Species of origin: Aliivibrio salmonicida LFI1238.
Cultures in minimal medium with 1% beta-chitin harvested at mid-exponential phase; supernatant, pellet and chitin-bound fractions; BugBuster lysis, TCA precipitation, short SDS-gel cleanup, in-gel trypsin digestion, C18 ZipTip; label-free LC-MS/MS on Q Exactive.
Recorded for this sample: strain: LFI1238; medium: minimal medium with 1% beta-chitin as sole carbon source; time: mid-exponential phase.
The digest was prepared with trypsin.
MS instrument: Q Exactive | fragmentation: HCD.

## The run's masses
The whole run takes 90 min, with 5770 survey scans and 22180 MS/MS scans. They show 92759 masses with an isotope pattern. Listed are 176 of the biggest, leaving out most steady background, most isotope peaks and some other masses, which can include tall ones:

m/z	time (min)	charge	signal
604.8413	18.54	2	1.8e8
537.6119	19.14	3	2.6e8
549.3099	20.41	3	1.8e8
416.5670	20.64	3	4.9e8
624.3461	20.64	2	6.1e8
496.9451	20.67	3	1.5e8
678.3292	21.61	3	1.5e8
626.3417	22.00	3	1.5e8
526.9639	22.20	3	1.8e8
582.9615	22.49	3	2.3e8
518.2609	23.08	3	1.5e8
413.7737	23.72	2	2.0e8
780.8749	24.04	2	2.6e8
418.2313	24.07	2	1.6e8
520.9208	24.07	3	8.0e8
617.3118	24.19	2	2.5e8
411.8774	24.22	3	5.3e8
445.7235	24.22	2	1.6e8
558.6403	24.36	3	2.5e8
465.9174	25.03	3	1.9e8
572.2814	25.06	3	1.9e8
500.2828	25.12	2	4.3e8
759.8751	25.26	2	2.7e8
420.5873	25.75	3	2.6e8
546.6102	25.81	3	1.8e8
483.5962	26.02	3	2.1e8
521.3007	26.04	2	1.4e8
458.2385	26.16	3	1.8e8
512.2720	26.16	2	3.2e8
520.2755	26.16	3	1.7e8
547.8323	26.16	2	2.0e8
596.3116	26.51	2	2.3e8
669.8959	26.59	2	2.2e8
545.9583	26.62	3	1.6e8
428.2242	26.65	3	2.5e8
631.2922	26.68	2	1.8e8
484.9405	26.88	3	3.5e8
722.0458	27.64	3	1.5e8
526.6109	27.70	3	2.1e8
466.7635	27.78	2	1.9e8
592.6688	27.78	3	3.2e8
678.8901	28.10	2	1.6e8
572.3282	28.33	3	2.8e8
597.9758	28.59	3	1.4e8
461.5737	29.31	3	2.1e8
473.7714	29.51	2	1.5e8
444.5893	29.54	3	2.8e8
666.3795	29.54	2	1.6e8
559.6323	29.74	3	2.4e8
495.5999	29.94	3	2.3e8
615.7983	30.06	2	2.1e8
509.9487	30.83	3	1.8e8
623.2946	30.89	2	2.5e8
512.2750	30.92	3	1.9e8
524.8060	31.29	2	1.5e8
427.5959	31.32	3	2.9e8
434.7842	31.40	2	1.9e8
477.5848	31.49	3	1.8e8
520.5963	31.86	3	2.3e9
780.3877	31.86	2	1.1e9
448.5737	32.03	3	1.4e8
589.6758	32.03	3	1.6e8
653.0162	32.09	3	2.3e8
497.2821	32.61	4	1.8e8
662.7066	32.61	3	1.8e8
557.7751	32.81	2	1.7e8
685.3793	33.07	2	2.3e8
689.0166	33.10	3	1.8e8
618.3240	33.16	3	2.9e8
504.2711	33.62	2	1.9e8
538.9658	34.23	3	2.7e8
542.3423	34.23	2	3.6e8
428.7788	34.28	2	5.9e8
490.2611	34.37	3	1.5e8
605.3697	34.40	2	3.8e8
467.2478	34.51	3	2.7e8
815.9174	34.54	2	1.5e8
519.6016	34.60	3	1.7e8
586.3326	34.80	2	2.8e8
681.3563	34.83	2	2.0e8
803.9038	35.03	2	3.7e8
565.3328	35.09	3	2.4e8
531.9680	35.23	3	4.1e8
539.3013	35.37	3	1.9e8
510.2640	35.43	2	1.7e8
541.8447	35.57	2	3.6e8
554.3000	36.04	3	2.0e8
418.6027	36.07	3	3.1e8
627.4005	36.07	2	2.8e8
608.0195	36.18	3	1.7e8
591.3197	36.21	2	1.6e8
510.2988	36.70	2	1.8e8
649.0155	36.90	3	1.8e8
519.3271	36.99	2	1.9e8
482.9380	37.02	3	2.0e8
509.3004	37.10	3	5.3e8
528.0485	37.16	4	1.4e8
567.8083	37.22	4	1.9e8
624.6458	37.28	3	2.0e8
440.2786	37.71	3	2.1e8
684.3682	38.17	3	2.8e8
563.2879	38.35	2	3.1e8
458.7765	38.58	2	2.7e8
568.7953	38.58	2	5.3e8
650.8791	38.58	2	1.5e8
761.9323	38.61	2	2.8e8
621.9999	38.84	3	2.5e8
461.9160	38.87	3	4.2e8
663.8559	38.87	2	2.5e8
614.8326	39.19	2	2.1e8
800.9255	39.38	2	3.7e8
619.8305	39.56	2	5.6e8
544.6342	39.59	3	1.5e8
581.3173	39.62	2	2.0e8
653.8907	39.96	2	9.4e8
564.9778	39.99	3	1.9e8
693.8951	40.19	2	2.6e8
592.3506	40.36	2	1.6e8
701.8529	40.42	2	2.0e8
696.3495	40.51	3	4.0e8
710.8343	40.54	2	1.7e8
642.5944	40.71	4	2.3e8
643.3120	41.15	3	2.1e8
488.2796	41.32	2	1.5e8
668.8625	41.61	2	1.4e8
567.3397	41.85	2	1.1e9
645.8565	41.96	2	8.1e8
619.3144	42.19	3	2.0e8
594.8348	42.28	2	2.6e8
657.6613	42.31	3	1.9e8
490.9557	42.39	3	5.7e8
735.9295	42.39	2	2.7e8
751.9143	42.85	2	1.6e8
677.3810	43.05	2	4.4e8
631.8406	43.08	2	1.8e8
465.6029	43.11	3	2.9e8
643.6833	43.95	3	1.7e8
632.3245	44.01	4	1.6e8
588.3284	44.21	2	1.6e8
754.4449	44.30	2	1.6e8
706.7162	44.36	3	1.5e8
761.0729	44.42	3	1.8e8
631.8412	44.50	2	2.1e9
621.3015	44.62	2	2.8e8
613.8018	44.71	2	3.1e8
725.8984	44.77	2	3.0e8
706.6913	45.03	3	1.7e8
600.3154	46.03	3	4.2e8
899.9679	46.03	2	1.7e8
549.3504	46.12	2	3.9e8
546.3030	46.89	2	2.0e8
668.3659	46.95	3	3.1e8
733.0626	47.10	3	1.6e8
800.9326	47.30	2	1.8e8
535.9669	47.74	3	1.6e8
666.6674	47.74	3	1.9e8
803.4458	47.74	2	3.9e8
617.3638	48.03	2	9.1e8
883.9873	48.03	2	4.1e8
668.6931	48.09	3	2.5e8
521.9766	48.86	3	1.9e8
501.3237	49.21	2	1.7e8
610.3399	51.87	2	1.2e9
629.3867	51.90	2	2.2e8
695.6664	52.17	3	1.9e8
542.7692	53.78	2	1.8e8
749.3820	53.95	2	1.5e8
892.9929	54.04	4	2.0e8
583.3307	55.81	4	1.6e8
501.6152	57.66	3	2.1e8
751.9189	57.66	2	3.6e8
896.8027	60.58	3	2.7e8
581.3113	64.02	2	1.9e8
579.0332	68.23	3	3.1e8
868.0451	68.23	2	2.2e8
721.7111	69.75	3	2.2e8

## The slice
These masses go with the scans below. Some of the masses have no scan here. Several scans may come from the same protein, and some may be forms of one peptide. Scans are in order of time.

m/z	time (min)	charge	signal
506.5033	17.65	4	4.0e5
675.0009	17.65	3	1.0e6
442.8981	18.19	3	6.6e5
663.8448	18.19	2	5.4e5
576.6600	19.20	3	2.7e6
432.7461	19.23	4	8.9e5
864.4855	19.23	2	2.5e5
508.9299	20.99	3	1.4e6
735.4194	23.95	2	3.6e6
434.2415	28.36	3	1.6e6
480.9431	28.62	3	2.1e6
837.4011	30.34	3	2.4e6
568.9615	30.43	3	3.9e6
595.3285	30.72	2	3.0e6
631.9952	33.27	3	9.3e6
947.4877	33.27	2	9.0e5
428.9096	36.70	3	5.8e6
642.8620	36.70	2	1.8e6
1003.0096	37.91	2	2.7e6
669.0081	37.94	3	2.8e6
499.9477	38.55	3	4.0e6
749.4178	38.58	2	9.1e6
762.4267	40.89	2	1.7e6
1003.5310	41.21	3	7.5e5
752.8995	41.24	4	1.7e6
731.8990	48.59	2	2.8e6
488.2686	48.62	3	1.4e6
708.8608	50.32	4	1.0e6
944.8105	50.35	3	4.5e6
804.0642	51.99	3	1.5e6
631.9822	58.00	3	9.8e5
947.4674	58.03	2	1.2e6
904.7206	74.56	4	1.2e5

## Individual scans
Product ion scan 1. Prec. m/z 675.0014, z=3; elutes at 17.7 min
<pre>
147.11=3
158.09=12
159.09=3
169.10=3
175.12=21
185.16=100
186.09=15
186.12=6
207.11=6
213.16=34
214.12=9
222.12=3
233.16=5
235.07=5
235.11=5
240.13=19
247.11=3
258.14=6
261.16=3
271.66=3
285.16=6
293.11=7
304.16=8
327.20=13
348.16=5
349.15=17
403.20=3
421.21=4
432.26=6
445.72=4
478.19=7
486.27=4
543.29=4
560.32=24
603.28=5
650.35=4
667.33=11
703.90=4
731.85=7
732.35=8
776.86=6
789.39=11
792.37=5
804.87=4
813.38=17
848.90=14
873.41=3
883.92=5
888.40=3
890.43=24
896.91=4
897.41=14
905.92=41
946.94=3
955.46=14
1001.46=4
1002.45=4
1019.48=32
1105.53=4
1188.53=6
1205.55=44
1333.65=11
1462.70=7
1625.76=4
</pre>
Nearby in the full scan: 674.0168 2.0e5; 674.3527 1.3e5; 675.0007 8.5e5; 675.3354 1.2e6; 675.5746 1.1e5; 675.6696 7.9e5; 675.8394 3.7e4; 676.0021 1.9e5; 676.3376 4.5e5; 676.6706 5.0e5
Interpretation: IVNAYEKWETNDQKER 99%
Source protein: PhoH-like protein (VSAL_I0995, B6EIN7)
Fragment assignments: 185.16 a2, 1205.55 y9, 905.92 y14^2, 213.16 b2, 1019.48 y8, 560.32 y4, 890.43 y7, 175.12 y1, 240.13 internal-EK-H2O, 349.15 internal-NAY, 813.38 y12^2, 186.09 internal-NA, 955.46 y15^2, 897.41 y14-NH3^2, 848.90 y13^2, 327.20 b3, 158.09 y1-NH3, 1333.65 y10, 789.39 y6, 667.33 y10^2, 214.12 internal-VN, 732.35 b12^2, 304.16 y2, 293.11 internal-YE, 478.19 internal-NAYE, 1462.70 y11, 731.85 y11^2, 285.16 internal-VNA, 1188.53 y9-NH3, 432.26 y3, 207.11 internal-AY-CO, 258.14 internal-EK, 186.12 internal-VN-CO, 235.11 internal-AY, 603.28 y9^2, 896.91 y14-H2O^2, 543.29 b5-H2O, 445.72 y7^2, 1001.46 y8-H2O, 1625.76 y12, 804.87 y12-NH3^2, 1002.45 y8-NH3, 421.21 internal-YEK, 159.09 immonium W, 403.20 internal-YEK-H2O, 271.66 y4-H2O^2, 946.94 y15-NH3^2, 873.41 y7-NH3

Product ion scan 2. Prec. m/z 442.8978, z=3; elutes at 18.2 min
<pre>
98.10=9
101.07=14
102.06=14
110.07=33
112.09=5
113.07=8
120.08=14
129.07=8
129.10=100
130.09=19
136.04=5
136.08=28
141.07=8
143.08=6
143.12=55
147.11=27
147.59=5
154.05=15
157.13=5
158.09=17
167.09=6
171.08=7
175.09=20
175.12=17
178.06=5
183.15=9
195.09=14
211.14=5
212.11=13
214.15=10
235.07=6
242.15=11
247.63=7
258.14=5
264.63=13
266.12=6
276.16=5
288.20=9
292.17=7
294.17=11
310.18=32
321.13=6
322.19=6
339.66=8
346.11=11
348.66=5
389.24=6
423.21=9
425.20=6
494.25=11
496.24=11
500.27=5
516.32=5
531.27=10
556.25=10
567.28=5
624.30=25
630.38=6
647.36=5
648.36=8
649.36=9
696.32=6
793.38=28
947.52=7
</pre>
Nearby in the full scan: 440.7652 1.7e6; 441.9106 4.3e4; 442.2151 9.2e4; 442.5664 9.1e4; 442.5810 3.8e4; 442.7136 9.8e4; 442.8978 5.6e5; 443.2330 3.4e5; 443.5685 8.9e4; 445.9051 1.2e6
Interpretation: NAGHPLLGAADYK 99%
Source protein: FAD dependent oxidoreductase (VSAL_I1514, B6EL99)
Fragment assignments: 129.10 y1-H2O, 110.07 immonium H, 310.18 y2, 136.08 immonium Y, 147.11 y1, 624.30 y6, 130.09 y1-NH3, 158.09 a2, 496.24 y4, 242.15 internal-LGA, 292.17 y2-H2O, 947.52 y9, 266.12 internal-AGH, 425.20 y3, 567.28 y5

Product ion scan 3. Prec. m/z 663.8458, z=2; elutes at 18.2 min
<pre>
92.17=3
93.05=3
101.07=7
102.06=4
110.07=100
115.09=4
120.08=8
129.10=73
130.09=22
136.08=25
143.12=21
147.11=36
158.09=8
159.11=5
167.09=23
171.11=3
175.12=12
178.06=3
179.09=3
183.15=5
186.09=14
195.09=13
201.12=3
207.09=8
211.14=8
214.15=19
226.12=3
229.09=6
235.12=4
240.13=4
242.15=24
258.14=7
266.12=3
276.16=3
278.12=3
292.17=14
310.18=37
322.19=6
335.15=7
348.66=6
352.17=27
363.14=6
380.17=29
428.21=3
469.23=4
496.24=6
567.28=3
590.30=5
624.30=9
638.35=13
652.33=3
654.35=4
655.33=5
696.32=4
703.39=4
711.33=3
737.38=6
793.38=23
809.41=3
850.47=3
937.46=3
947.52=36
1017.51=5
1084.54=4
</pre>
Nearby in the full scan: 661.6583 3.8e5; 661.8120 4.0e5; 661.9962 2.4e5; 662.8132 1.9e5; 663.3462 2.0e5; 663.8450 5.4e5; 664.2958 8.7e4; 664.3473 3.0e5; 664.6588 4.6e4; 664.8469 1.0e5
The same neutral mass as scan 2, in a different charge state and at about the same time. Shared peaks include scan 2's y1, y2, y4, y5, y6 and y9.
Interpretation: NAGHPLLGAADYK 99%
Source protein: FAD dependent oxidoreductase (VSAL_I1514, B6EL99)
Fragment assignments: 110.07 immonium H, 129.10 y1-H2O, 310.18 y2, 947.52 y9, 147.11 y1, 380.17 b4, 352.17 a4, 136.08 immonium Y, 242.15 internal-LGA, 167.09 internal-GH-CO, 130.09 y1-NH3, 143.12 internal-LG-CO, 292.17 y2-H2O, 186.09 b2, 195.09 internal-GH, 624.30 y6, 158.09 a2, 211.14 internal-PL, 737.38 y7, 496.24 y4, 363.14 b4-NH3, 590.30 b6, 655.33 prec-NH3^2, 1017.51 b11, 183.15 internal-PL-CO, 235.12 internal-HP, 703.39 b7, 850.47 y8, 567.28 y5, 171.11 internal-LG, 266.12 internal-AGH

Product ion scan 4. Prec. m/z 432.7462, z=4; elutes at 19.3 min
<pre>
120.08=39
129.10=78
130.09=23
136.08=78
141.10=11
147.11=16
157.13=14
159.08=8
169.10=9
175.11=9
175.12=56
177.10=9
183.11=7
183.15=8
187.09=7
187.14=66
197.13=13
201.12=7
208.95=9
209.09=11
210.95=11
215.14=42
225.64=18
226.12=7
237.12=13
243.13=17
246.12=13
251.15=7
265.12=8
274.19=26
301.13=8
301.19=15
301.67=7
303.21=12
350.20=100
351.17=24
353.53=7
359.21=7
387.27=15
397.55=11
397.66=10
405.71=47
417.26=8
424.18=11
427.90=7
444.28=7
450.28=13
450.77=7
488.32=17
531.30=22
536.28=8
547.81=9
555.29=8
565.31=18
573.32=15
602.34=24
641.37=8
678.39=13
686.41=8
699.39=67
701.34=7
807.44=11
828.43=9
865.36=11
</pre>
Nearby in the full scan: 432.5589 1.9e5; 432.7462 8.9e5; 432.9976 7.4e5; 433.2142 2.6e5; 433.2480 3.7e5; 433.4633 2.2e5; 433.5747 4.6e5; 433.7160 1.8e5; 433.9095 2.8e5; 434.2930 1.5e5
Interpretation: TTKLELTLEPANNKR 99%
Source protein: PhoH-like protein (VSAL_I0995, B6EIN7)
Fragment assignments: 350.20 y6^2, 699.39 y6, 175.12 y1, 405.71 y7-H2O^2, 602.34 y5, 531.30 y4, 573.32 b5, 303.21 y2, 828.43 y7, 175.11 a2, 417.26 y3, 686.41 b6, 444.28 b4, 301.67 y5^2, 450.77 b8^2
Probably mixed in: KVTYEIDFKR, charge 3, m/z 433.58; its peaks: 450.28 y3, 565.31 y4, 678.39 y5, 807.44 y6

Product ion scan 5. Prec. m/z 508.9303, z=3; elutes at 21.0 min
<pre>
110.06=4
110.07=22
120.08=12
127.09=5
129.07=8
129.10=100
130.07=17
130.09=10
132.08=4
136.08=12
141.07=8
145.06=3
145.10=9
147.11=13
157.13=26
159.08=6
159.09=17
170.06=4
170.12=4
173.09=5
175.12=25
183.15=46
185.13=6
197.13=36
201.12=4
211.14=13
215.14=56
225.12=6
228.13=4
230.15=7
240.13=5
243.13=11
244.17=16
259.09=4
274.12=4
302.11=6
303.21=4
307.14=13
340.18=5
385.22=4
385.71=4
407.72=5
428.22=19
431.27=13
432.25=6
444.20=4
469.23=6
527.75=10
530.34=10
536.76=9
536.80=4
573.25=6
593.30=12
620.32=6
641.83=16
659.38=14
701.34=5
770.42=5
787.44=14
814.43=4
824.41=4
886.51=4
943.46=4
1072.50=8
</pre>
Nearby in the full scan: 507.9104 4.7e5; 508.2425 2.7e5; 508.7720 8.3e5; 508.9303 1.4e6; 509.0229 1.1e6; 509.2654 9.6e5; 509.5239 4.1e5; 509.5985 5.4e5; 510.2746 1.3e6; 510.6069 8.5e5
Interpretation: ELPIEELKEHC(cam)K 99%
Source protein: Isopentenyl-diphosphate delta-isomerase (VSAL_II0593, B6ERL4)
Fragment assignments: 129.10 y1-H2O, 215.14 a2, 110.07 immonium H, 428.22 y10^3, 641.83 y10^2, 307.14 y2, 147.11 y1, 593.30 y9^2, 243.13 b2, 130.09 y1-NH3, 527.75 y8-H2O^2, 536.76 y8^2, 1072.50 y8, 469.23 internal-PIEE, 573.25 y4, 225.12 b2-H2O, 407.72 y6^2, 701.34 y5, 340.18 b3, 444.20 y3, 943.46 y7, 814.43 y6

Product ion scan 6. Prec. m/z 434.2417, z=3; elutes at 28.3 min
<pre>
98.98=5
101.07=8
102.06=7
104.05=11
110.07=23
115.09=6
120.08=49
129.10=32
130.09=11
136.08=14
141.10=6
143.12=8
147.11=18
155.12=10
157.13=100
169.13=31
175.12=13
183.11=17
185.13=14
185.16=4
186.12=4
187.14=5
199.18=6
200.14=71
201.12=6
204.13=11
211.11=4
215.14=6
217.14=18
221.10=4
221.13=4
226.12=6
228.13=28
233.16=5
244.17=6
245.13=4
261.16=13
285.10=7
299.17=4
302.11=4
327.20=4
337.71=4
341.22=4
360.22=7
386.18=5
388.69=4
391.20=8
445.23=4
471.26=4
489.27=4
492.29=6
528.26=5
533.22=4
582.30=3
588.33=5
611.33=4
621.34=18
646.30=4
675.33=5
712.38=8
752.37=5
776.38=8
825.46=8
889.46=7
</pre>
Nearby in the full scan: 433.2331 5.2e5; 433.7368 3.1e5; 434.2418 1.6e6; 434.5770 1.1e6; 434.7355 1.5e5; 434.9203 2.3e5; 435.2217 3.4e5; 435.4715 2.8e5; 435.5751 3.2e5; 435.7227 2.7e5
Interpretation: AINILTFHM(ox)PK 99%
Source protein: Isopentenyl-diphosphate delta-isomerase (VSAL_II0593, B6ERL4)
Fragment assignments: 157.13 a2, 120.08 immonium F, 129.10 y1-H2O, 110.07 immonium H, 147.11 y1, 185.13 b2, 130.09 y1-NH3, 104.05 immonium M, 776.38 y6, 391.20 y3, 712.38 y6-CH4SO, 825.46 y7-CH4SO, 889.46 y7, 244.17 y2, 675.33 y5, 528.26 y4, 386.18 internal-TFH, 445.23 y7^2, 299.17 b3, 341.22 internal-INI, 533.22 internal-TFHM(ox), 388.69 y6^2, 327.20 y3-CH4SO, 611.33 y5-CH4SO

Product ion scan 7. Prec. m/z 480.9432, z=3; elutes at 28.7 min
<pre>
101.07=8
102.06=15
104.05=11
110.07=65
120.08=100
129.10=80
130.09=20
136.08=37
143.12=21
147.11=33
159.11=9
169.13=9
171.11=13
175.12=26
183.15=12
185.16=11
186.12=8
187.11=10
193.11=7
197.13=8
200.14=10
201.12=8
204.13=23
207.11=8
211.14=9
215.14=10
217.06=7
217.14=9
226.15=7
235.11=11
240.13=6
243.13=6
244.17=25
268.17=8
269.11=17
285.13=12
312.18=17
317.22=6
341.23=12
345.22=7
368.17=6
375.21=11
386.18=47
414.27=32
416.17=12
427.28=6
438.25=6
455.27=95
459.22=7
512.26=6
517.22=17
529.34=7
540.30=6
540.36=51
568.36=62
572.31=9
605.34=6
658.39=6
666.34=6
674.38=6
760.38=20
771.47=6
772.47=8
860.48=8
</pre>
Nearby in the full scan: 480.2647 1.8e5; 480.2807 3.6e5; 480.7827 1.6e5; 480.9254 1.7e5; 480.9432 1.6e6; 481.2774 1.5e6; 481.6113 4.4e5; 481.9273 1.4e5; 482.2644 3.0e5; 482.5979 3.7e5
Interpretation: RAINILTFHMPK 99%
Source protein: Isopentenyl-diphosphate delta-isomerase (VSAL_II0593, B6ERL4)
Fragment assignments: 120.08 immonium F, 455.27 b4, 129.10 y1-H2O, 110.07 immonium H, 568.36 b5, 540.36 a5, 386.18 internal-TFH, 147.11 y1, 244.17 y2, 760.38 y6, 130.09 y1-NH3, 517.22 internal-TFHM, 341.23 b3, 416.17 internal-FHM, 104.05 immonium M, 375.21 y3, 226.15 y2-H2O, 512.26 y4, 427.28 a4, 438.25 b4-NH3, 368.17 internal-TFH-H2O

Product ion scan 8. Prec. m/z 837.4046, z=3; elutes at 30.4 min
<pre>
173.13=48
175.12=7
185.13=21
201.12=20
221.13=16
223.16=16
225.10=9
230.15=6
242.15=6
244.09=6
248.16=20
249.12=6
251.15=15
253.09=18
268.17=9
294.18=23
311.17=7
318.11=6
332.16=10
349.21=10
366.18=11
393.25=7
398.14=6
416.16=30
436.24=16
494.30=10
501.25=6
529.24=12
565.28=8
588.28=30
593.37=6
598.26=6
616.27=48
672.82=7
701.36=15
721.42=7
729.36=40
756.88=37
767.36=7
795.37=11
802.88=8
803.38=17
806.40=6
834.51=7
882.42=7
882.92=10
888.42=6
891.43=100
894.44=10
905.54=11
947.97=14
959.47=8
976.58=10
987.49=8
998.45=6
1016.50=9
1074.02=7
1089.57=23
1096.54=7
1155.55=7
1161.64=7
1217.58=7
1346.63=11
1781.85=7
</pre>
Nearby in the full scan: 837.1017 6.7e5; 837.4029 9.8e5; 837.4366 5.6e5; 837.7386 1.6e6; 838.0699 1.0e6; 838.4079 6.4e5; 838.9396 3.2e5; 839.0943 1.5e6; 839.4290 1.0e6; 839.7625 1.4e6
Interpretation: SIYDHIPGDGREYIVTEESTTK 99%
Source protein: Isopentenyl-diphosphate delta-isomerase (VSAL_II0593, B6ERL4)
Fragment assignments: 891.43 y16^2, 616.27 b5, 173.13 a2, 729.36 b6, 756.88 y13^2, 416.16 internal-YDH, 588.28 a5, 201.12 b2, 248.16 y2, 253.09 internal-DH, 436.24 y4, 223.16 internal-HI-CO, 251.15 internal-HI, 701.36 a6, 947.97 y17^2, 529.24 internal-IYDH, 366.18 internal-DHI, 795.37 y7, 349.21 y3, 882.92 y16-NH3^2, 894.44 y8, 225.10 internal-DH-CO, 268.17 internal-IPG, 1016.50 y18^2, 565.28 y5, 1074.02 y19^2, 1155.55 y20^2, 1781.85 y16, 882.42 y16-H2O^2, 998.45 b9, 598.26 b5-H2O, 230.15 y2-H2O
Probably mixed in: IAM(ox)PHARPEDGVNEAALQVTVFK, charge 3, m/z 837.10; its peaks: 185.13 b2, 294.18 y2, 332.16 b3, 393.25 y3, 494.30 y4, 593.37 y5, 721.42 y6, 834.51 y7, 905.54 y8, 976.58 y9

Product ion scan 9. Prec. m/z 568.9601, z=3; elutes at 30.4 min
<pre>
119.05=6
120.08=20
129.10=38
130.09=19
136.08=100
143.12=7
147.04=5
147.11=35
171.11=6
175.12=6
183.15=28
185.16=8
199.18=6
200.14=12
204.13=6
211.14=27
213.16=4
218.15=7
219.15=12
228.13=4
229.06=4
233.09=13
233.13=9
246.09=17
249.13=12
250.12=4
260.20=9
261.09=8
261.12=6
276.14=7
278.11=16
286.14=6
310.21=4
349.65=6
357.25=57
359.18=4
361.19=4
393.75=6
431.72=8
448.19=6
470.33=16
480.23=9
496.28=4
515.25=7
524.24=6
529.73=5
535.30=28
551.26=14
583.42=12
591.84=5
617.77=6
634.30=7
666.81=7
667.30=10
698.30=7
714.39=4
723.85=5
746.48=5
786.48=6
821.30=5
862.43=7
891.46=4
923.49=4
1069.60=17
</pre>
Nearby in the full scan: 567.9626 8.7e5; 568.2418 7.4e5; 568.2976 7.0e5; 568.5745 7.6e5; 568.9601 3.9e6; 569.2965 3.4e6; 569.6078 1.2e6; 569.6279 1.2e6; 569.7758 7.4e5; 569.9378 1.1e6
Interpretation: YNMNLPADGREILAK 90%
Source protein: Isopentenyl-diphosphate delta-isomerase (VSAL_II0593, B6ERL4)
Fragment assignments: 136.08 immonium Y, 129.10 y1-H2O, 147.11 y1, 535.30 y10^2, 130.09 y1-NH3, 1069.60 y10, 278.11 b2, 200.14 y2-H2O, 261.09 b2-NH3, 218.15 y2, 393.75 y7^2, 786.48 y7, 591.84 y11^2, 250.12 a2, 714.39 y13^2, 359.18 internal-MNL

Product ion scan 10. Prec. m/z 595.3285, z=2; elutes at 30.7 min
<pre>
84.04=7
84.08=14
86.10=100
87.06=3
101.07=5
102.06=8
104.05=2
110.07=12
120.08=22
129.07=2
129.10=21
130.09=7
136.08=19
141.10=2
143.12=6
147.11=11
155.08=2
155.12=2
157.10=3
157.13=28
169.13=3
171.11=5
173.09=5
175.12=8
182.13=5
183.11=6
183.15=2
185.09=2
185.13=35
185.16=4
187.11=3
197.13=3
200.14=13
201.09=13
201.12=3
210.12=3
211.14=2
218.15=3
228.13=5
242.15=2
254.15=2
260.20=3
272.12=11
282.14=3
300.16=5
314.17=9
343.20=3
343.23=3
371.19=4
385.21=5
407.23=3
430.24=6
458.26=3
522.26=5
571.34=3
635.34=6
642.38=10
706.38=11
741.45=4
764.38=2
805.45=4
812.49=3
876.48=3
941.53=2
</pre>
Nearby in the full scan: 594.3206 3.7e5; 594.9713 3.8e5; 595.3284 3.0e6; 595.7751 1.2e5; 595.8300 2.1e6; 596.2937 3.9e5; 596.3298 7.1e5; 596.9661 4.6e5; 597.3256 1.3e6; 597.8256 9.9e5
Interpretation: IAEAVALDM(ox)LK 99%
Source protein: FAD dependent oxidoreductase (VSAL_I1514, B6EL99)
Fragment assignments: 86.10 immonium L/I, 185.13 b2, 157.13 a2, 129.10 y1-H2O, 84.08 immonium K-NH3, 201.09 internal-AE, 706.38 y6, 272.12 internal-AEA, 147.11 y1, 642.38 y6-CH4SO, 314.17 b3, 102.06 immonium E, 84.04 immonium E-H2O, 130.09 y1-NH3, 143.12 internal-AV-CO, 635.34 y5, 522.26 y4, 385.21 b4, 171.11 internal-AV, 300.16 internal-EAV, 173.09 internal-AE-CO, 741.45 y7-CH4SO, 371.19 internal-AEAV, 805.45 y7, 282.14 internal-EAV-H2O, 407.23 y3, 876.48 y8, 812.49 y8-CH4SO, 571.34 y5-CH4SO, 458.26 y4-CH4SO, 260.20 y2, 343.23 y3-CH4SO, 242.15 internal-AVA, 104.05 immonium M, 941.53 y9-CH4SO

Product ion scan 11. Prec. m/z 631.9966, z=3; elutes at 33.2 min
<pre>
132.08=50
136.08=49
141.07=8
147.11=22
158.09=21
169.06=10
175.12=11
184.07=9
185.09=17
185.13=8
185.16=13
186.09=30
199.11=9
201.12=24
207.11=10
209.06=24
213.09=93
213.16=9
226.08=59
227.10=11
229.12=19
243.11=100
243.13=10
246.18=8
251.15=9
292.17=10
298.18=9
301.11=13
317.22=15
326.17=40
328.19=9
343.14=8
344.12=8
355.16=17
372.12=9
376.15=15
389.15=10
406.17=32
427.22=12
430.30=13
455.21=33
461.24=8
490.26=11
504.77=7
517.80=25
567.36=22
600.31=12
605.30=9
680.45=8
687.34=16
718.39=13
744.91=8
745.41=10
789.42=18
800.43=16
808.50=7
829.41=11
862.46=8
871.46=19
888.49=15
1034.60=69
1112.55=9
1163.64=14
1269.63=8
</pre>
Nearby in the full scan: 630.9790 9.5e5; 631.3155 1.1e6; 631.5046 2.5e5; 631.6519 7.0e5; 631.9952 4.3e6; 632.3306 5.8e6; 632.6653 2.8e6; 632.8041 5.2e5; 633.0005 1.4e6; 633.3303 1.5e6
Interpretation: NQYPDIEPEQIHLAVK 99%
Source protein: PhoH-like protein (VSAL_I0995, B6EIN7)
Fragment assignments: 243.11 b2, 1034.60 y9, 226.08 b2-NH3, 136.08 immonium Y, 326.17 internal-PDI, 455.21 internal-PDIE, 406.17 b3, 517.80 y9^2, 567.36 y5, 147.11 y1, 355.16 internal-PEQ, 376.15 internal-YPD, 317.22 y3, 1163.64 y10, 430.30 y4, 718.39 internal-PEQIHL, 745.41 y13^2 13C, 389.15 b3-NH3, 605.30 internal-PEQIH, 744.91 y13^2, 246.18 y2, 680.45 y6, 808.50 y7

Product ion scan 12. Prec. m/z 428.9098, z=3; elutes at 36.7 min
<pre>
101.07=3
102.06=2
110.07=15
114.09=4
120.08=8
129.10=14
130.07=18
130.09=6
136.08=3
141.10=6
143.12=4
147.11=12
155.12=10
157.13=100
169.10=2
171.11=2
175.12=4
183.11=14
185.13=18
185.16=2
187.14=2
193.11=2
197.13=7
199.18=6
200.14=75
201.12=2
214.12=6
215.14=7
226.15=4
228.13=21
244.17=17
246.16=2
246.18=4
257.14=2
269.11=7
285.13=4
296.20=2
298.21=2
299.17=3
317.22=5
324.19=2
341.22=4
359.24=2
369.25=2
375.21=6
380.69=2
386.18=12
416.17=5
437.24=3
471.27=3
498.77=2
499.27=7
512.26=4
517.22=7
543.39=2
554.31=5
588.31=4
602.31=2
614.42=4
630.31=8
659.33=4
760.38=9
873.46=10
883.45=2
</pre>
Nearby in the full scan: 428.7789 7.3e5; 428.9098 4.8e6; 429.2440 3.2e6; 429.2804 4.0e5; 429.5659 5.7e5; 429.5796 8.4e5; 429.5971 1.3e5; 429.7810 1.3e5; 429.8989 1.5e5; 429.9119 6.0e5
Compared with scan 6, the neutral mass is about 16.00 Da lighter. Shared peaks include that scan's b2, b3, y1 and y2. Moved by the same mass, divided by the ion's charge: that scan's y3 to 375.21, y4 to 512.26, y5 to 659.33, y6 to 760.38, y6^2 to 380.69.
Interpretation: AINILTFHMPK 99%
Source protein: Isopentenyl-diphosphate delta-isomerase (VSAL_II0593, B6ERL4)
Fragment assignments: 157.13 a2, 200.14 internal-IN-CO, 228.13 internal-IN, 185.13 b2, 244.17 y2, 110.07 immonium H, 129.10 y1-H2O, 147.11 y1, 386.18 internal-TFH, 873.46 y7, 760.38 y6, 120.08 immonium F, 517.22 internal-TFHM, 197.13 internal-LT-H2O, 269.11 internal-HM, 215.14 internal-LT, 499.27 internal-LTFH, 375.21 y3, 130.09 y1-NH3, 416.17 internal-FHM, 659.33 y5, 512.26 y4, 285.13 internal-FH, 226.15 y2-H2O, 341.22 internal-INI, 437.24 y7^2, 299.17 b3, 187.14 internal-LT-CO, 380.69 y6^2, 257.14 internal-FH-CO

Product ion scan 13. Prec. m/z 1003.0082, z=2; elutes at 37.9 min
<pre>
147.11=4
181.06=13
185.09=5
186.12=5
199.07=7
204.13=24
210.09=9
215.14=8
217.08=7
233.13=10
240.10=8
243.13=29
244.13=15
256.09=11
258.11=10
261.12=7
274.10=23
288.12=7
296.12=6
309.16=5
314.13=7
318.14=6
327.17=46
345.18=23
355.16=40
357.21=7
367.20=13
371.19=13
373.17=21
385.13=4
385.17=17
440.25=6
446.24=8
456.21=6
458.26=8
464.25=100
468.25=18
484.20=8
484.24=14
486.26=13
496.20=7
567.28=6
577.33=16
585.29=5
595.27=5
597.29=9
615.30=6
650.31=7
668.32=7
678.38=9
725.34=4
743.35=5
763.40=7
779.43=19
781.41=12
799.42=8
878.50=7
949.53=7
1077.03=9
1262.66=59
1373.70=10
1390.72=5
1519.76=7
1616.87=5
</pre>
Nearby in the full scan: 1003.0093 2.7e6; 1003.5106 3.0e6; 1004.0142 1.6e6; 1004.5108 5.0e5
Interpretation: ESGVLEQPSEAVTTLPYGK 99%
Source protein: PhoH-like protein (VSAL_I0995, B6EIN7)
Fragment assignments: 464.25 y4, 1262.66 y12, 355.16 b4-H2O, 243.13 internal-LE, 204.13 y2, 274.10 b3, 345.18 a4, 373.17 b4, 779.43 y7, 468.25 b5-H2O, 385.17 internal-PSEA, 577.33 y5, 244.13 internal-SGV, 484.24 internal-PSEAV, 371.19 internal-LEQ, 367.20 y3, 486.26 b5, 256.09 b3-H2O, 233.13 internal-PY-CO, 1373.70 y13-NH3, 258.11 internal-EQ, 597.29 b6-H2O, 678.38 y6, 215.14 internal-TL, 446.24 y4-H2O, 458.26 a5, 240.10 internal-EQ-H2O, 261.12 internal-PY, 949.53 y9, 199.07 b2-H2O, 314.13 internal-PSE, 1519.76 y14, 878.50 y8, 357.21 internal-SGVL, 217.08 b2, 288.12 internal-SEA, 296.12 internal-PSE-H2O, 318.14 internal-PYG, 615.30 b6, 743.35 b7, 186.12 y2-H2O, 585.29 internal-PSEAVT, 1390.72 y13, 185.09 internal-PS, 147.11 y1, 725.34 b7-H2O

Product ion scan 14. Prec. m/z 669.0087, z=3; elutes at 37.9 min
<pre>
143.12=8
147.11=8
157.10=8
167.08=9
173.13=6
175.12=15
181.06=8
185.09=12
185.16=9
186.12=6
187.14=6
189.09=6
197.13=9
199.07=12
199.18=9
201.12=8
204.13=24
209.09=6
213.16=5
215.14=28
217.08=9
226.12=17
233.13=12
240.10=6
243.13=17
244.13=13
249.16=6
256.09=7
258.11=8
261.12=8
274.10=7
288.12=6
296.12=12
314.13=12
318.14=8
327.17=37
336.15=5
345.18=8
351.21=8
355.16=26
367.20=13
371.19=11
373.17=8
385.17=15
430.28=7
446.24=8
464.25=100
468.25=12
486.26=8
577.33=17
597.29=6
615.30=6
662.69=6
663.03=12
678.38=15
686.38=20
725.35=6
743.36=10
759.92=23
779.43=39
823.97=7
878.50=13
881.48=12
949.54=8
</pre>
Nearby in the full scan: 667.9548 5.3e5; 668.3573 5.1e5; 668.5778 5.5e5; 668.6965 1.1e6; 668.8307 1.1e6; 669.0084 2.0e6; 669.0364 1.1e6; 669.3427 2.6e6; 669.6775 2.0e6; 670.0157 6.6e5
Same neutral mass as scan 13, at another charge and at about the same time. Shared peaks include that scan's y2, y3, y4, y5, y6, y7, y8 and y9.
Interpretation: ESGVLEQPSEAVTTLPYGK 99%
Source protein: PhoH-like protein (VSAL_I0995, B6EIN7)
Fragment assignments: 464.25 y4, 779.43 y7, 215.14 internal-TL, 355.16 b4-H2O, 204.13 y2, 243.13 internal-LE, 577.33 y5, 226.12 internal-QP, 385.17 internal-PSEA, 678.38 y6, 244.13 internal-SGV, 367.20 y3, 878.50 y8, 468.25 b5-H2O, 185.09 internal-PS, 233.13 internal-PY-CO, 296.12 internal-PSE-H2O, 199.07 b2-H2O, 314.13 internal-PSE, 371.19 internal-LEQ, 743.36 b7, 197.13 internal-TL-H2O, 217.08 b2, 167.08 internal-PS-H2O, 185.16 internal-VL-CO, 201.12 internal-VT, 147.11 y1, 345.18 a4, 446.24 y4-H2O, 949.54 y9, 258.11 internal-EQ, 157.10 internal-GV, 486.26 b5, 373.17 b4, 261.12 internal-PY, 318.14 internal-PYG, 274.10 b3, 256.09 b3-H2O, 615.30 b6, 189.09 a2, 597.29 b6-H2O, 187.14 internal-TL-CO, 725.35 b7-H2O, 186.12 y2-H2O, 240.10 internal-EQ-H2O, 173.13 internal-VT-CO, 288.12 internal-SEA, 213.16 internal-VL

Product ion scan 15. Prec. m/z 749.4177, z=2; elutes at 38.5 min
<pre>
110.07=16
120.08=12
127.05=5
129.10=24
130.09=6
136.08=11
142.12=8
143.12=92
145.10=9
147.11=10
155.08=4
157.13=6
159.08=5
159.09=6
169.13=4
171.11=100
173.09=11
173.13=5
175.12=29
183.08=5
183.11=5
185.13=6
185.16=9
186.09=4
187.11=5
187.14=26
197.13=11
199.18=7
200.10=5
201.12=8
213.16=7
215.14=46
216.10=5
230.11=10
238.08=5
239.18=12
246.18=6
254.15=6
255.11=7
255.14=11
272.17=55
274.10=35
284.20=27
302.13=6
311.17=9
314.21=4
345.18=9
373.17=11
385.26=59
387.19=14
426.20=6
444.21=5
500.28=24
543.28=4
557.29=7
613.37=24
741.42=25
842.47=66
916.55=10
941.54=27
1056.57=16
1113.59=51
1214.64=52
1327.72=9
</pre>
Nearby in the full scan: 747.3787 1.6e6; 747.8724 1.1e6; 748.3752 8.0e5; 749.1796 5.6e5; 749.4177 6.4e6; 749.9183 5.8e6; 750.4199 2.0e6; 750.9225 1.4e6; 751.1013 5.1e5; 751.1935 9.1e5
Interpretation: AVITGDVTQIDLPR 99%
Source protein: PhoH-like protein (VSAL_I0995, B6EIN7)
Fragment assignments: 171.11 b2, 143.12 a2, 842.47 y7, 385.26 y3, 272.17 y2, 1214.64 y11, 215.14 internal-IT, 274.10 internal-TGD, 175.12 y1, 941.54 y8, 284.20 b3, 187.14 internal-IT-CO, 741.42 y6, 613.37 y5, 500.28 y4, 1056.57 y9, 387.19 internal-ITGD, 373.17 internal-TGDV, 255.14 y2-NH3, 197.13 internal-IT-H2O, 230.11 internal-TQ, 185.16 internal-VI-CO, 1327.72 y12, 201.12 internal-VT, 557.29 b6, 213.16 internal-VI, 173.13 internal-VT-CO, 159.08 internal-TG, 444.21 internal-DVTQ, 183.11 internal-VT-H2O, 314.21 internal-VIT

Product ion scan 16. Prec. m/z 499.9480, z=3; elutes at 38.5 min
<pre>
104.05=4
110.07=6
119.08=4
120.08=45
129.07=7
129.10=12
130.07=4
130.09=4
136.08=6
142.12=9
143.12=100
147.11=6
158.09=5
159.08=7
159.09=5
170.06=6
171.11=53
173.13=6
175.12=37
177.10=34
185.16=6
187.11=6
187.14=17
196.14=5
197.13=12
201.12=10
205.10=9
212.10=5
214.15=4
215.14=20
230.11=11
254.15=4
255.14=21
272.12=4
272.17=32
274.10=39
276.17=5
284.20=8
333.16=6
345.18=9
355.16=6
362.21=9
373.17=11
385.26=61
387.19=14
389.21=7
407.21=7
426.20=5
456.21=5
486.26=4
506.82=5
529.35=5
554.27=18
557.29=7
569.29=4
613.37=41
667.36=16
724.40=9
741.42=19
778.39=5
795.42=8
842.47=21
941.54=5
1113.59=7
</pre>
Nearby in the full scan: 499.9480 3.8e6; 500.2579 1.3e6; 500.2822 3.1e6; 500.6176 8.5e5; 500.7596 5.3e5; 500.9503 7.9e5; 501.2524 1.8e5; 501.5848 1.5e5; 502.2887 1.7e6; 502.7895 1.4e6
The same neutral mass as scan 15, in a different charge state and at about the same time. The peaks in common include that scan's b6, y1, y2, y3, y5, y6, y7 and y8.
Interpretation: AVITGDVTQIDLPR 99%
Source protein: PhoH-like protein (VSAL_I0995, B6EIN7)
Fragment assignments: 143.12 a2, 385.26 y3, 171.11 b2, 613.37 y5, 274.10 internal-TGD, 175.12 y1, 272.17 y2, 255.14 y2-NH3, 842.47 y7, 215.14 internal-IT, 741.42 y6, 187.14 internal-IT-CO, 387.19 internal-ITGD, 197.13 internal-IT-H2O, 373.17 internal-TGDV, 230.11 internal-TQ, 201.12 internal-VT, 724.40 y6-NH3, 362.21 y6-H2O^2, 284.20 b3, 159.08 internal-TG, 557.29 b6, 173.13 internal-VT-CO, 158.09 y1-NH3, 212.10 internal-TQ-H2O, 941.54 y8, 272.12 internal-GDV
Probably mixed in: GFQLFMTR, charge 2, m/z 500.26; its peaks: 205.10 b2, 276.17 y2, 333.16 b3, 407.21 y3, 554.27 y4, 667.36 y5, 795.42 y6

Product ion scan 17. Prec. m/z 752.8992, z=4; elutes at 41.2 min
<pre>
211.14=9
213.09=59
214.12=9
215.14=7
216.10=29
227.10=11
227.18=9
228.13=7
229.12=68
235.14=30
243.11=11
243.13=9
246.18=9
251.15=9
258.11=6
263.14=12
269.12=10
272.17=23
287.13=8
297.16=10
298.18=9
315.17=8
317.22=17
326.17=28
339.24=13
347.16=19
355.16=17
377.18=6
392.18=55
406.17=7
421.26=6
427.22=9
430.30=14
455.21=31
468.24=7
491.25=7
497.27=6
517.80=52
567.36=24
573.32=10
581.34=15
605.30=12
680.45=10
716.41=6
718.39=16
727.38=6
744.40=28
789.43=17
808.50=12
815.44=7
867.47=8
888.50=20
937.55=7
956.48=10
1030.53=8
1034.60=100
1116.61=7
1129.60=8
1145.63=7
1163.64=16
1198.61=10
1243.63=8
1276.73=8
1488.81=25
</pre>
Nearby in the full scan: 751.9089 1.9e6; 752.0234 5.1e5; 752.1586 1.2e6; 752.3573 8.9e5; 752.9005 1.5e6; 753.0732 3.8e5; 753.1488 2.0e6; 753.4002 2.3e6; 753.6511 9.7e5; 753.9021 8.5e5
Compared with scan 11, the neutral mass is about 1114.60 Da heavier. Recurring here: scan 11's y3, y4, y5, y6, y7, y9, y9^2 and y10.
Interpretation: DLYVNTAPIKNQYPDIEPEQIHLAVK 99%
Source protein: PhoH-like protein (VSAL_I0995, B6EIN7)
Fragment assignments: 1034.60 y9, 229.12 b2, 213.09 internal-PD, 392.18 b3, 517.80 y9^2, 455.21 internal-PDIE, 235.14 internal-YV-CO, 216.10 internal-NT, 744.40 internal-PIKNQY, 326.17 internal-PDI, 1488.81 y13, 567.36 y5, 355.16 internal-PEQ, 317.22 y3, 1163.64 y10, 718.39 internal-PEQIHL, 581.34 internal-PIKNQ, 430.30 y4, 339.24 internal-PIK, 605.30 internal-PEQIH, 808.50 y7, 263.14 internal-YV, 227.10 internal-EP, 243.11 internal-NQ, 297.16 internal-VNT-H2O, 680.45 y6, 573.32 y10-H2O^2, 269.12 internal-NTA-H2O, 214.12 internal-VN, 251.15 internal-IH, 243.13 internal-IE, 211.14 internal-PI, 246.18 y2, 315.17 internal-VNT, 1276.73 y11, 287.13 internal-NTA, 491.25 b4, 468.24 internal-PEQI, 1145.63 y10-H2O, 215.14 internal-IE-CO, 937.55 y8, 406.17 internal-NQY, 1116.61 y19^2, 421.26 internal-HLAV, 258.11 internal-EQ, 377.18 internal-YVN

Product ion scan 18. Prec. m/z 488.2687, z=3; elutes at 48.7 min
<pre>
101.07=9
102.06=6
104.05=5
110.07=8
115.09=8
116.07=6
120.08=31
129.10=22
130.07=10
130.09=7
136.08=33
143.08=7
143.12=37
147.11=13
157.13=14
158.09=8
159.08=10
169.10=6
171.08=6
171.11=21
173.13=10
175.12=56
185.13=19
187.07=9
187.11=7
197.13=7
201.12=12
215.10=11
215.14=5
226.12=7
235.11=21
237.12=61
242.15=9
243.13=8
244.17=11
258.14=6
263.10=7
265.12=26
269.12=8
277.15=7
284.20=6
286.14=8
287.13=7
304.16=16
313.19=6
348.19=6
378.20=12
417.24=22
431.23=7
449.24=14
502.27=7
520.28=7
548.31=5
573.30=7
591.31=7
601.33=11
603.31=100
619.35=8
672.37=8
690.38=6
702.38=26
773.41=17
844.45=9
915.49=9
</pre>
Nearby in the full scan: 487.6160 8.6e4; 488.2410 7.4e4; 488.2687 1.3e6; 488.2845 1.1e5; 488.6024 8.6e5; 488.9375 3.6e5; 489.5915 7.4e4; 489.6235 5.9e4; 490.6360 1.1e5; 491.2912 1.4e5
Interpretation: TYLAVAAAVDALER 99%
Source protein: PhoH-like protein (VSAL_I0995, B6EIN7)
Fragment assignments: 603.31 y5, 237.12 a2, 175.12 y1, 143.12 internal-AV-CO, 136.08 immonium Y, 265.12 b2, 702.38 y6, 417.24 y3, 171.11 internal-AV, 185.13 internal-LA, 773.41 y7, 304.16 y2, 449.24 b4, 157.13 internal-LA-CO, 378.20 b3, 215.10 internal-VD, 601.33 b6-H2O, 159.08 internal-DA-CO, 242.15 internal-AVA, 915.49 y9, 187.07 internal-DA, 844.45 y8, 619.35 b6, 672.37 b7-H2O, 115.09 internal-AA-CO, 158.09 y1-NH3, 243.13 internal-LE, 286.14 internal-AVD, 143.08 internal-AA, 277.15 internal-YL, 187.11 internal-VD-CO, 287.13 y2-NH3, 431.23 b4-H2O, 313.19 internal-AVAA, 284.20 internal-LAV, 348.19 internal-YLA, 102.06 immonium E, 690.38 b7, 548.31 b5, 215.14 internal-LE-CO

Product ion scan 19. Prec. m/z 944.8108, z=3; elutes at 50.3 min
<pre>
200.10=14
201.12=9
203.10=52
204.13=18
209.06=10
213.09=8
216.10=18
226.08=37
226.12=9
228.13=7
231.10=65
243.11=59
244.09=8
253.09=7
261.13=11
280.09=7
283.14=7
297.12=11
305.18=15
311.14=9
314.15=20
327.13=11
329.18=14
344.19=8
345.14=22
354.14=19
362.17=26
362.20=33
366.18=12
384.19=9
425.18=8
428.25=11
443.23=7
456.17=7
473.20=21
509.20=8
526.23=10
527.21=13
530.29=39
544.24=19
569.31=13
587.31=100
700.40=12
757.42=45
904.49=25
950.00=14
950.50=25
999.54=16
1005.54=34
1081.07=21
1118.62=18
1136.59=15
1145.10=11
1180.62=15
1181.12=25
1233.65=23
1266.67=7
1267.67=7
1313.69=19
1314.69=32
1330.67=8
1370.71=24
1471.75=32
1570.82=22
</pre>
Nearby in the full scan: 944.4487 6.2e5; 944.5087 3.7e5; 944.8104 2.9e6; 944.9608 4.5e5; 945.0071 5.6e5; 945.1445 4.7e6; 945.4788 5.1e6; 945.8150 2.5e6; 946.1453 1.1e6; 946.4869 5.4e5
Interpretation: TENQAQYVTNIVTHDITFGIGPAGTGK 99%
Source protein: PhoH-like protein (VSAL_I0995, B6EIN7)
Fragment assignments: 587.31 y7, 231.10 b2, 243.11 internal-NQ, 203.10 a2, 757.42 y9, 530.29 y6, 226.08 internal-EN-H2O, 1005.54 y11, 362.20 y4, 1471.75 y15, 1181.12 y23^2 13C, 904.49 y10, 950.50 y19^2 13C, 1370.71 y14, 1233.65 y13, 1570.82 y16, 345.14 b3, 473.20 b4, 1081.07 y21^2, 314.15 internal-NQA, 544.24 b5, 354.14 internal-THD, 1118.62 y12, 204.13 y2, 216.10 internal-TN, 999.54 y20^2, 1180.62 y23^2, 1136.59 y22-NH3^2, 305.18 y3, 200.10 internal-QA, 329.18 internal-TNI, 950.00 y19^2, 569.31 y7-H2O, 527.21 b5-NH3, 700.40 y8, 366.18 internal-HDI, 428.25 internal-VTNI, 327.13 b3-H2O, 1145.10 y22^2, 526.23 b5-H2O, 226.12 internal-GPA, 201.12 internal-VT, 384.19 internal-PAGTG, 244.09 internal-EN, 344.19 y4-H2O, 213.09 b2-H2O, 456.17 b4-NH3, 253.09 internal-HD, 283.14 internal-GPAG, 228.13 internal-NI

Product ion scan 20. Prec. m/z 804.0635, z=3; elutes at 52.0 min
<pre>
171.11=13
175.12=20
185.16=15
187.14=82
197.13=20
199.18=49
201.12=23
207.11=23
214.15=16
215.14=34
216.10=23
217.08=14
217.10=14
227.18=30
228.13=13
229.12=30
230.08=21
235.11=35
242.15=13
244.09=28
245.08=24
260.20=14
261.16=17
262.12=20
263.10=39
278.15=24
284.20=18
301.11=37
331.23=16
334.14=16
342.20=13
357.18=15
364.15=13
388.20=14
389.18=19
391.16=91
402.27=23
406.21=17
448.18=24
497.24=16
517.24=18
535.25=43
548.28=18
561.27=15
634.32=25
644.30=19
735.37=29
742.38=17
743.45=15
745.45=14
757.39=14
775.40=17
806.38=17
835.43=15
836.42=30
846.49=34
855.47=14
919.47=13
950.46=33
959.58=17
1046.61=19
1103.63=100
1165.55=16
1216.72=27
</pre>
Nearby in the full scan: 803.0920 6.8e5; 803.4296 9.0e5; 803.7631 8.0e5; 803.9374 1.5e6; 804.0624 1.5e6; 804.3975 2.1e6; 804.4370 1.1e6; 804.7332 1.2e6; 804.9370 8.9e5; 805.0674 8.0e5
Interpretation: TLNDAFIILDESQNTTVEQMK 99%
Source protein: PhoH-like protein (VSAL_I0995, B6EIN7)
Fragment assignments: 187.14 a2, 535.25 y4, 301.11 internal-NDA, 215.14 b2, 950.46 y8, 836.42 y7, 735.37 y6, 634.32 y5, 448.18 internal-NDAF, 278.15 y2, 197.13 b2-H2O, 644.30 b6-H2O, 389.18 y3-NH3, 517.24 y4-H2O, 406.21 y3, 775.40 b7, 334.14 internal-DAF, 497.24 b5-H2O, 1165.55 y10, 357.18 internal-VEQ, 388.20 y3-H2O, 757.39 b7-H2O, 342.20 internal-ILD

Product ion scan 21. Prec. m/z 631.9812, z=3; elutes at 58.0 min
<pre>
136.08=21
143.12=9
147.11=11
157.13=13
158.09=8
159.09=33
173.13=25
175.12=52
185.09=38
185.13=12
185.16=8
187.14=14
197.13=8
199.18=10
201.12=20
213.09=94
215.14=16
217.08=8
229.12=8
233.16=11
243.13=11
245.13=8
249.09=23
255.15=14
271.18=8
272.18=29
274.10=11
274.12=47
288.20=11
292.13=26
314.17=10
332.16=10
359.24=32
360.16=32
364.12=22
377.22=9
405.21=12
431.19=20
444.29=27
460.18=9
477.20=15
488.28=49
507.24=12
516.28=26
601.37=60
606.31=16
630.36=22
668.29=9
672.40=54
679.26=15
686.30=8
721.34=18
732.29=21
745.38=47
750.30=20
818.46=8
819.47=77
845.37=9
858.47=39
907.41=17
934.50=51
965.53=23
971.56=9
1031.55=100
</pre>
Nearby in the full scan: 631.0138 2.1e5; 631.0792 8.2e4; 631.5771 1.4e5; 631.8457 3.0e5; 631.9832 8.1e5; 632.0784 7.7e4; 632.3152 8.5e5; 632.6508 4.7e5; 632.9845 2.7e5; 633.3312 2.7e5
Interpretation: M(ox)TDLSDALPDFAIEAIR 99%
Source protein: FAD dependent oxidoreductase (VSAL_I1514, B6EL99)
Fragment assignments: 1031.55 y9, 213.09 internal-PD, 819.47 y7, 601.37 y5, 672.40 y6, 175.12 y1, 934.50 y8, 488.28 y4, 185.09 b2-CH4SO, 360.16 internal-PDF, 359.24 y3, 516.28 y9^2, 173.13 internal-LS-CO, 249.09 b2, 364.12 b3, 732.29 b7-H2O, 431.19 internal-PDFA, 750.30 b7, 201.12 internal-LS, 215.14 internal-IE-CO, 477.20 b4, 679.26 b6, 157.13 internal-AL-CO, 185.13 internal-AL, 288.20 y2, 243.13 internal-IE, 274.10 internal-SDA, 314.17 internal-AIE, 845.37 b8-H2O, 686.30 b7-CH4SO, 271.18 y2-NH3, 229.12 internal-DL, 217.08 internal-TD, 158.09 y1-NH3
Probably mixed in: GSFLIDADGLVR, charge 2, m/z 631.84; its peaks: 292.13 b3, 405.21 b4, 444.29 y4, 630.36 y6, 745.38 y7, 858.47 y8, 971.56 y9

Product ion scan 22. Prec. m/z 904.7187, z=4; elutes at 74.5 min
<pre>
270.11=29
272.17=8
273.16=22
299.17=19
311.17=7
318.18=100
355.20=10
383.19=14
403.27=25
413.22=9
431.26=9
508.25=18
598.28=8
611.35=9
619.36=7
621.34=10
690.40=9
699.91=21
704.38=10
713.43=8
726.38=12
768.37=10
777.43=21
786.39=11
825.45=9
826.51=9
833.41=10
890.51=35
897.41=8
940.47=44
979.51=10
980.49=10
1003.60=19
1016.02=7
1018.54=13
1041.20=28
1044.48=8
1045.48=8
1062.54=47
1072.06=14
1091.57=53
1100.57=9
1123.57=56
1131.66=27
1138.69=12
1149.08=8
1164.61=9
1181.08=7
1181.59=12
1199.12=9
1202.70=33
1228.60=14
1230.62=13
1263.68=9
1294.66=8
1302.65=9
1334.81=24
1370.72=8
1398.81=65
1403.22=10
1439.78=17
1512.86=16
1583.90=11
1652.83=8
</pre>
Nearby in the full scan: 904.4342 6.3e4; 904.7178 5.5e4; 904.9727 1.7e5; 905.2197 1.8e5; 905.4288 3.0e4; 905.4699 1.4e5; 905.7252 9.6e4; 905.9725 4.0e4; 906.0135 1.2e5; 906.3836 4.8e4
Interpretation: LGFLPGDLSQKVDPYLRPLYDALFEM(ox)LGFER 90%
Source protein: PhoH-like protein (VSAL_I0995, B6EIN7)
Fragment assignments: 318.18 b3, 1123.57 y18^2, 1091.57 y18-CH4SO^2, 1062.54 y27^3, 270.11 internal-PGD, 403.27 a4, 508.25 y4, 383.19 internal-LPGD, 1228.60 y10, 1230.62 y20^2, 1181.59 y19^2 13C, 833.41 y7-CH4SO, 621.34 y5, 768.37 y6, 704.38 y6-CH4SO, 431.26 b4, 1164.61 y10-CH4SO, 1045.48 y8 13C, 897.41 y7, 1044.48 y8, 1149.08 y19-CH4SO^2, 1652.83 y14-CH4SO, 598.28 internal-PGDLSQ, 1294.66 y21^2, 1181.08 y19^2, 311.17 y5^2

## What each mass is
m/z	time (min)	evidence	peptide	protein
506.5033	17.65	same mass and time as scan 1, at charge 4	IVNAYEKWETNDQKER	PhoH-like protein (B6EIN7)
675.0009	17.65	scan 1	IVNAYEKWETNDQKER	PhoH-like protein (B6EIN7)
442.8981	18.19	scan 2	NAGHPLLGAADYK	FAD dependent oxidoreductase (B6EL99)
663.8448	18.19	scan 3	NAGHPLLGAADYK	FAD dependent oxidoreductase (B6EL99)
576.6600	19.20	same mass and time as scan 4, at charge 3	TTKLELTLEPANNKR	PhoH-like protein (B6EIN7)
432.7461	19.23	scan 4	TTKLELTLEPANNKR	PhoH-like protein (B6EIN7)
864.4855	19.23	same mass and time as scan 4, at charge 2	TTKLELTLEPANNKR	PhoH-like protein (B6EIN7)
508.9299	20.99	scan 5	ELPIEELKEHC(cam)K	Isopentenyl-diphosphate delta-isomerase (B6ERL4)
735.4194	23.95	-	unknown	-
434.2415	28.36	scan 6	AINILTFHM(ox)PK	Isopentenyl-diphosphate delta-isomerase (B6ERL4)
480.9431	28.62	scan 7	RAINILTFHMPK	Isopentenyl-diphosphate delta-isomerase (B6ERL4)
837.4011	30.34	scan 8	SIYDHIPGDGREYIVTEESTTK	Isopentenyl-diphosphate delta-isomerase (B6ERL4)
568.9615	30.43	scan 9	YNMNLPADGREILAK	Isopentenyl-diphosphate delta-isomerase (B6ERL4)
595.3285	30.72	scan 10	IAEAVALDM(ox)LK	FAD dependent oxidoreductase (B6EL99)
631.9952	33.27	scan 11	NQYPDIEPEQIHLAVK	PhoH-like protein (B6EIN7)
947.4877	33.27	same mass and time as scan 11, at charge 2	NQYPDIEPEQIHLAVK	PhoH-like protein (B6EIN7)
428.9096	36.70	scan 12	AINILTFHMPK	Isopentenyl-diphosphate delta-isomerase (B6ERL4)
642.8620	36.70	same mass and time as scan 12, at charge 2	AINILTFHMPK	Isopentenyl-diphosphate delta-isomerase (B6ERL4)
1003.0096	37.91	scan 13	ESGVLEQPSEAVTTLPYGK	PhoH-like protein (B6EIN7)
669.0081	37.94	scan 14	ESGVLEQPSEAVTTLPYGK	PhoH-like protein (B6EIN7)
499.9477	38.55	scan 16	AVITGDVTQIDLPR	PhoH-like protein (B6EIN7)
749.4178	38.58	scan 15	AVITGDVTQIDLPR	PhoH-like protein (B6EIN7)
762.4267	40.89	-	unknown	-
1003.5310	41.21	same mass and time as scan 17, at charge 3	DLYVNTAPIKNQYPDIEPEQIHLAVK	PhoH-like protein (B6EIN7)
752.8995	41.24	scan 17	DLYVNTAPIKNQYPDIEPEQIHLAVK	PhoH-like protein (B6EIN7)
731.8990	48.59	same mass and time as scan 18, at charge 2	TYLAVAAAVDALER	PhoH-like protein (B6EIN7)
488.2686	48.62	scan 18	TYLAVAAAVDALER	PhoH-like protein (B6EIN7)
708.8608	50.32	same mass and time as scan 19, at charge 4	TENQAQYVTNIVTHDITFGIGPAGTGK	PhoH-like protein (B6EIN7)
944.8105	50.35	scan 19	TENQAQYVTNIVTHDITFGIGPAGTGK	PhoH-like protein (B6EIN7)
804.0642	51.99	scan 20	TLNDAFIILDESQNTTVEQMK	PhoH-like protein (B6EIN7)
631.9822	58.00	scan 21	M(ox)TDLSDALPDFAIEAIR	FAD dependent oxidoreductase (B6EL99)
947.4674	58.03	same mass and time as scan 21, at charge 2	M(ox)TDLSDALPDFAIEAIR	FAD dependent oxidoreductase (B6EL99)
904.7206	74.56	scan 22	LGFLPGDLSQKVDPYLRPLYDALFEM(ox)LGFER	PhoH-like protein (B6EIN7)

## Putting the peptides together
- Scans 1, 4, 11, 13, 14, 15, 16, 17, 18, 19, 20 and 22: 10 peptides of PhoH-like protein (VSAL_I0995, B6EIN7). These scans cover residues 5-19, 67-111, 126-166, 185-215, 237-257, 269-282 and 320-335 of its 356 residues.
- Scans 2, 3, 10 and 21: 3 peptides of FAD dependent oxidoreductase (VSAL_I1514, B6EL99). These scans cover residues 308-320, 438-454 and 524-534 of its 536 residues.
- Scans 5, 6, 7, 8, 9 and 12: 5 peptides of Isopentenyl-diphosphate delta-isomerase (VSAL_II0593, B6ERL4). These scans cover residues 118-144, 154-165 and 257-278 of its 548 residues.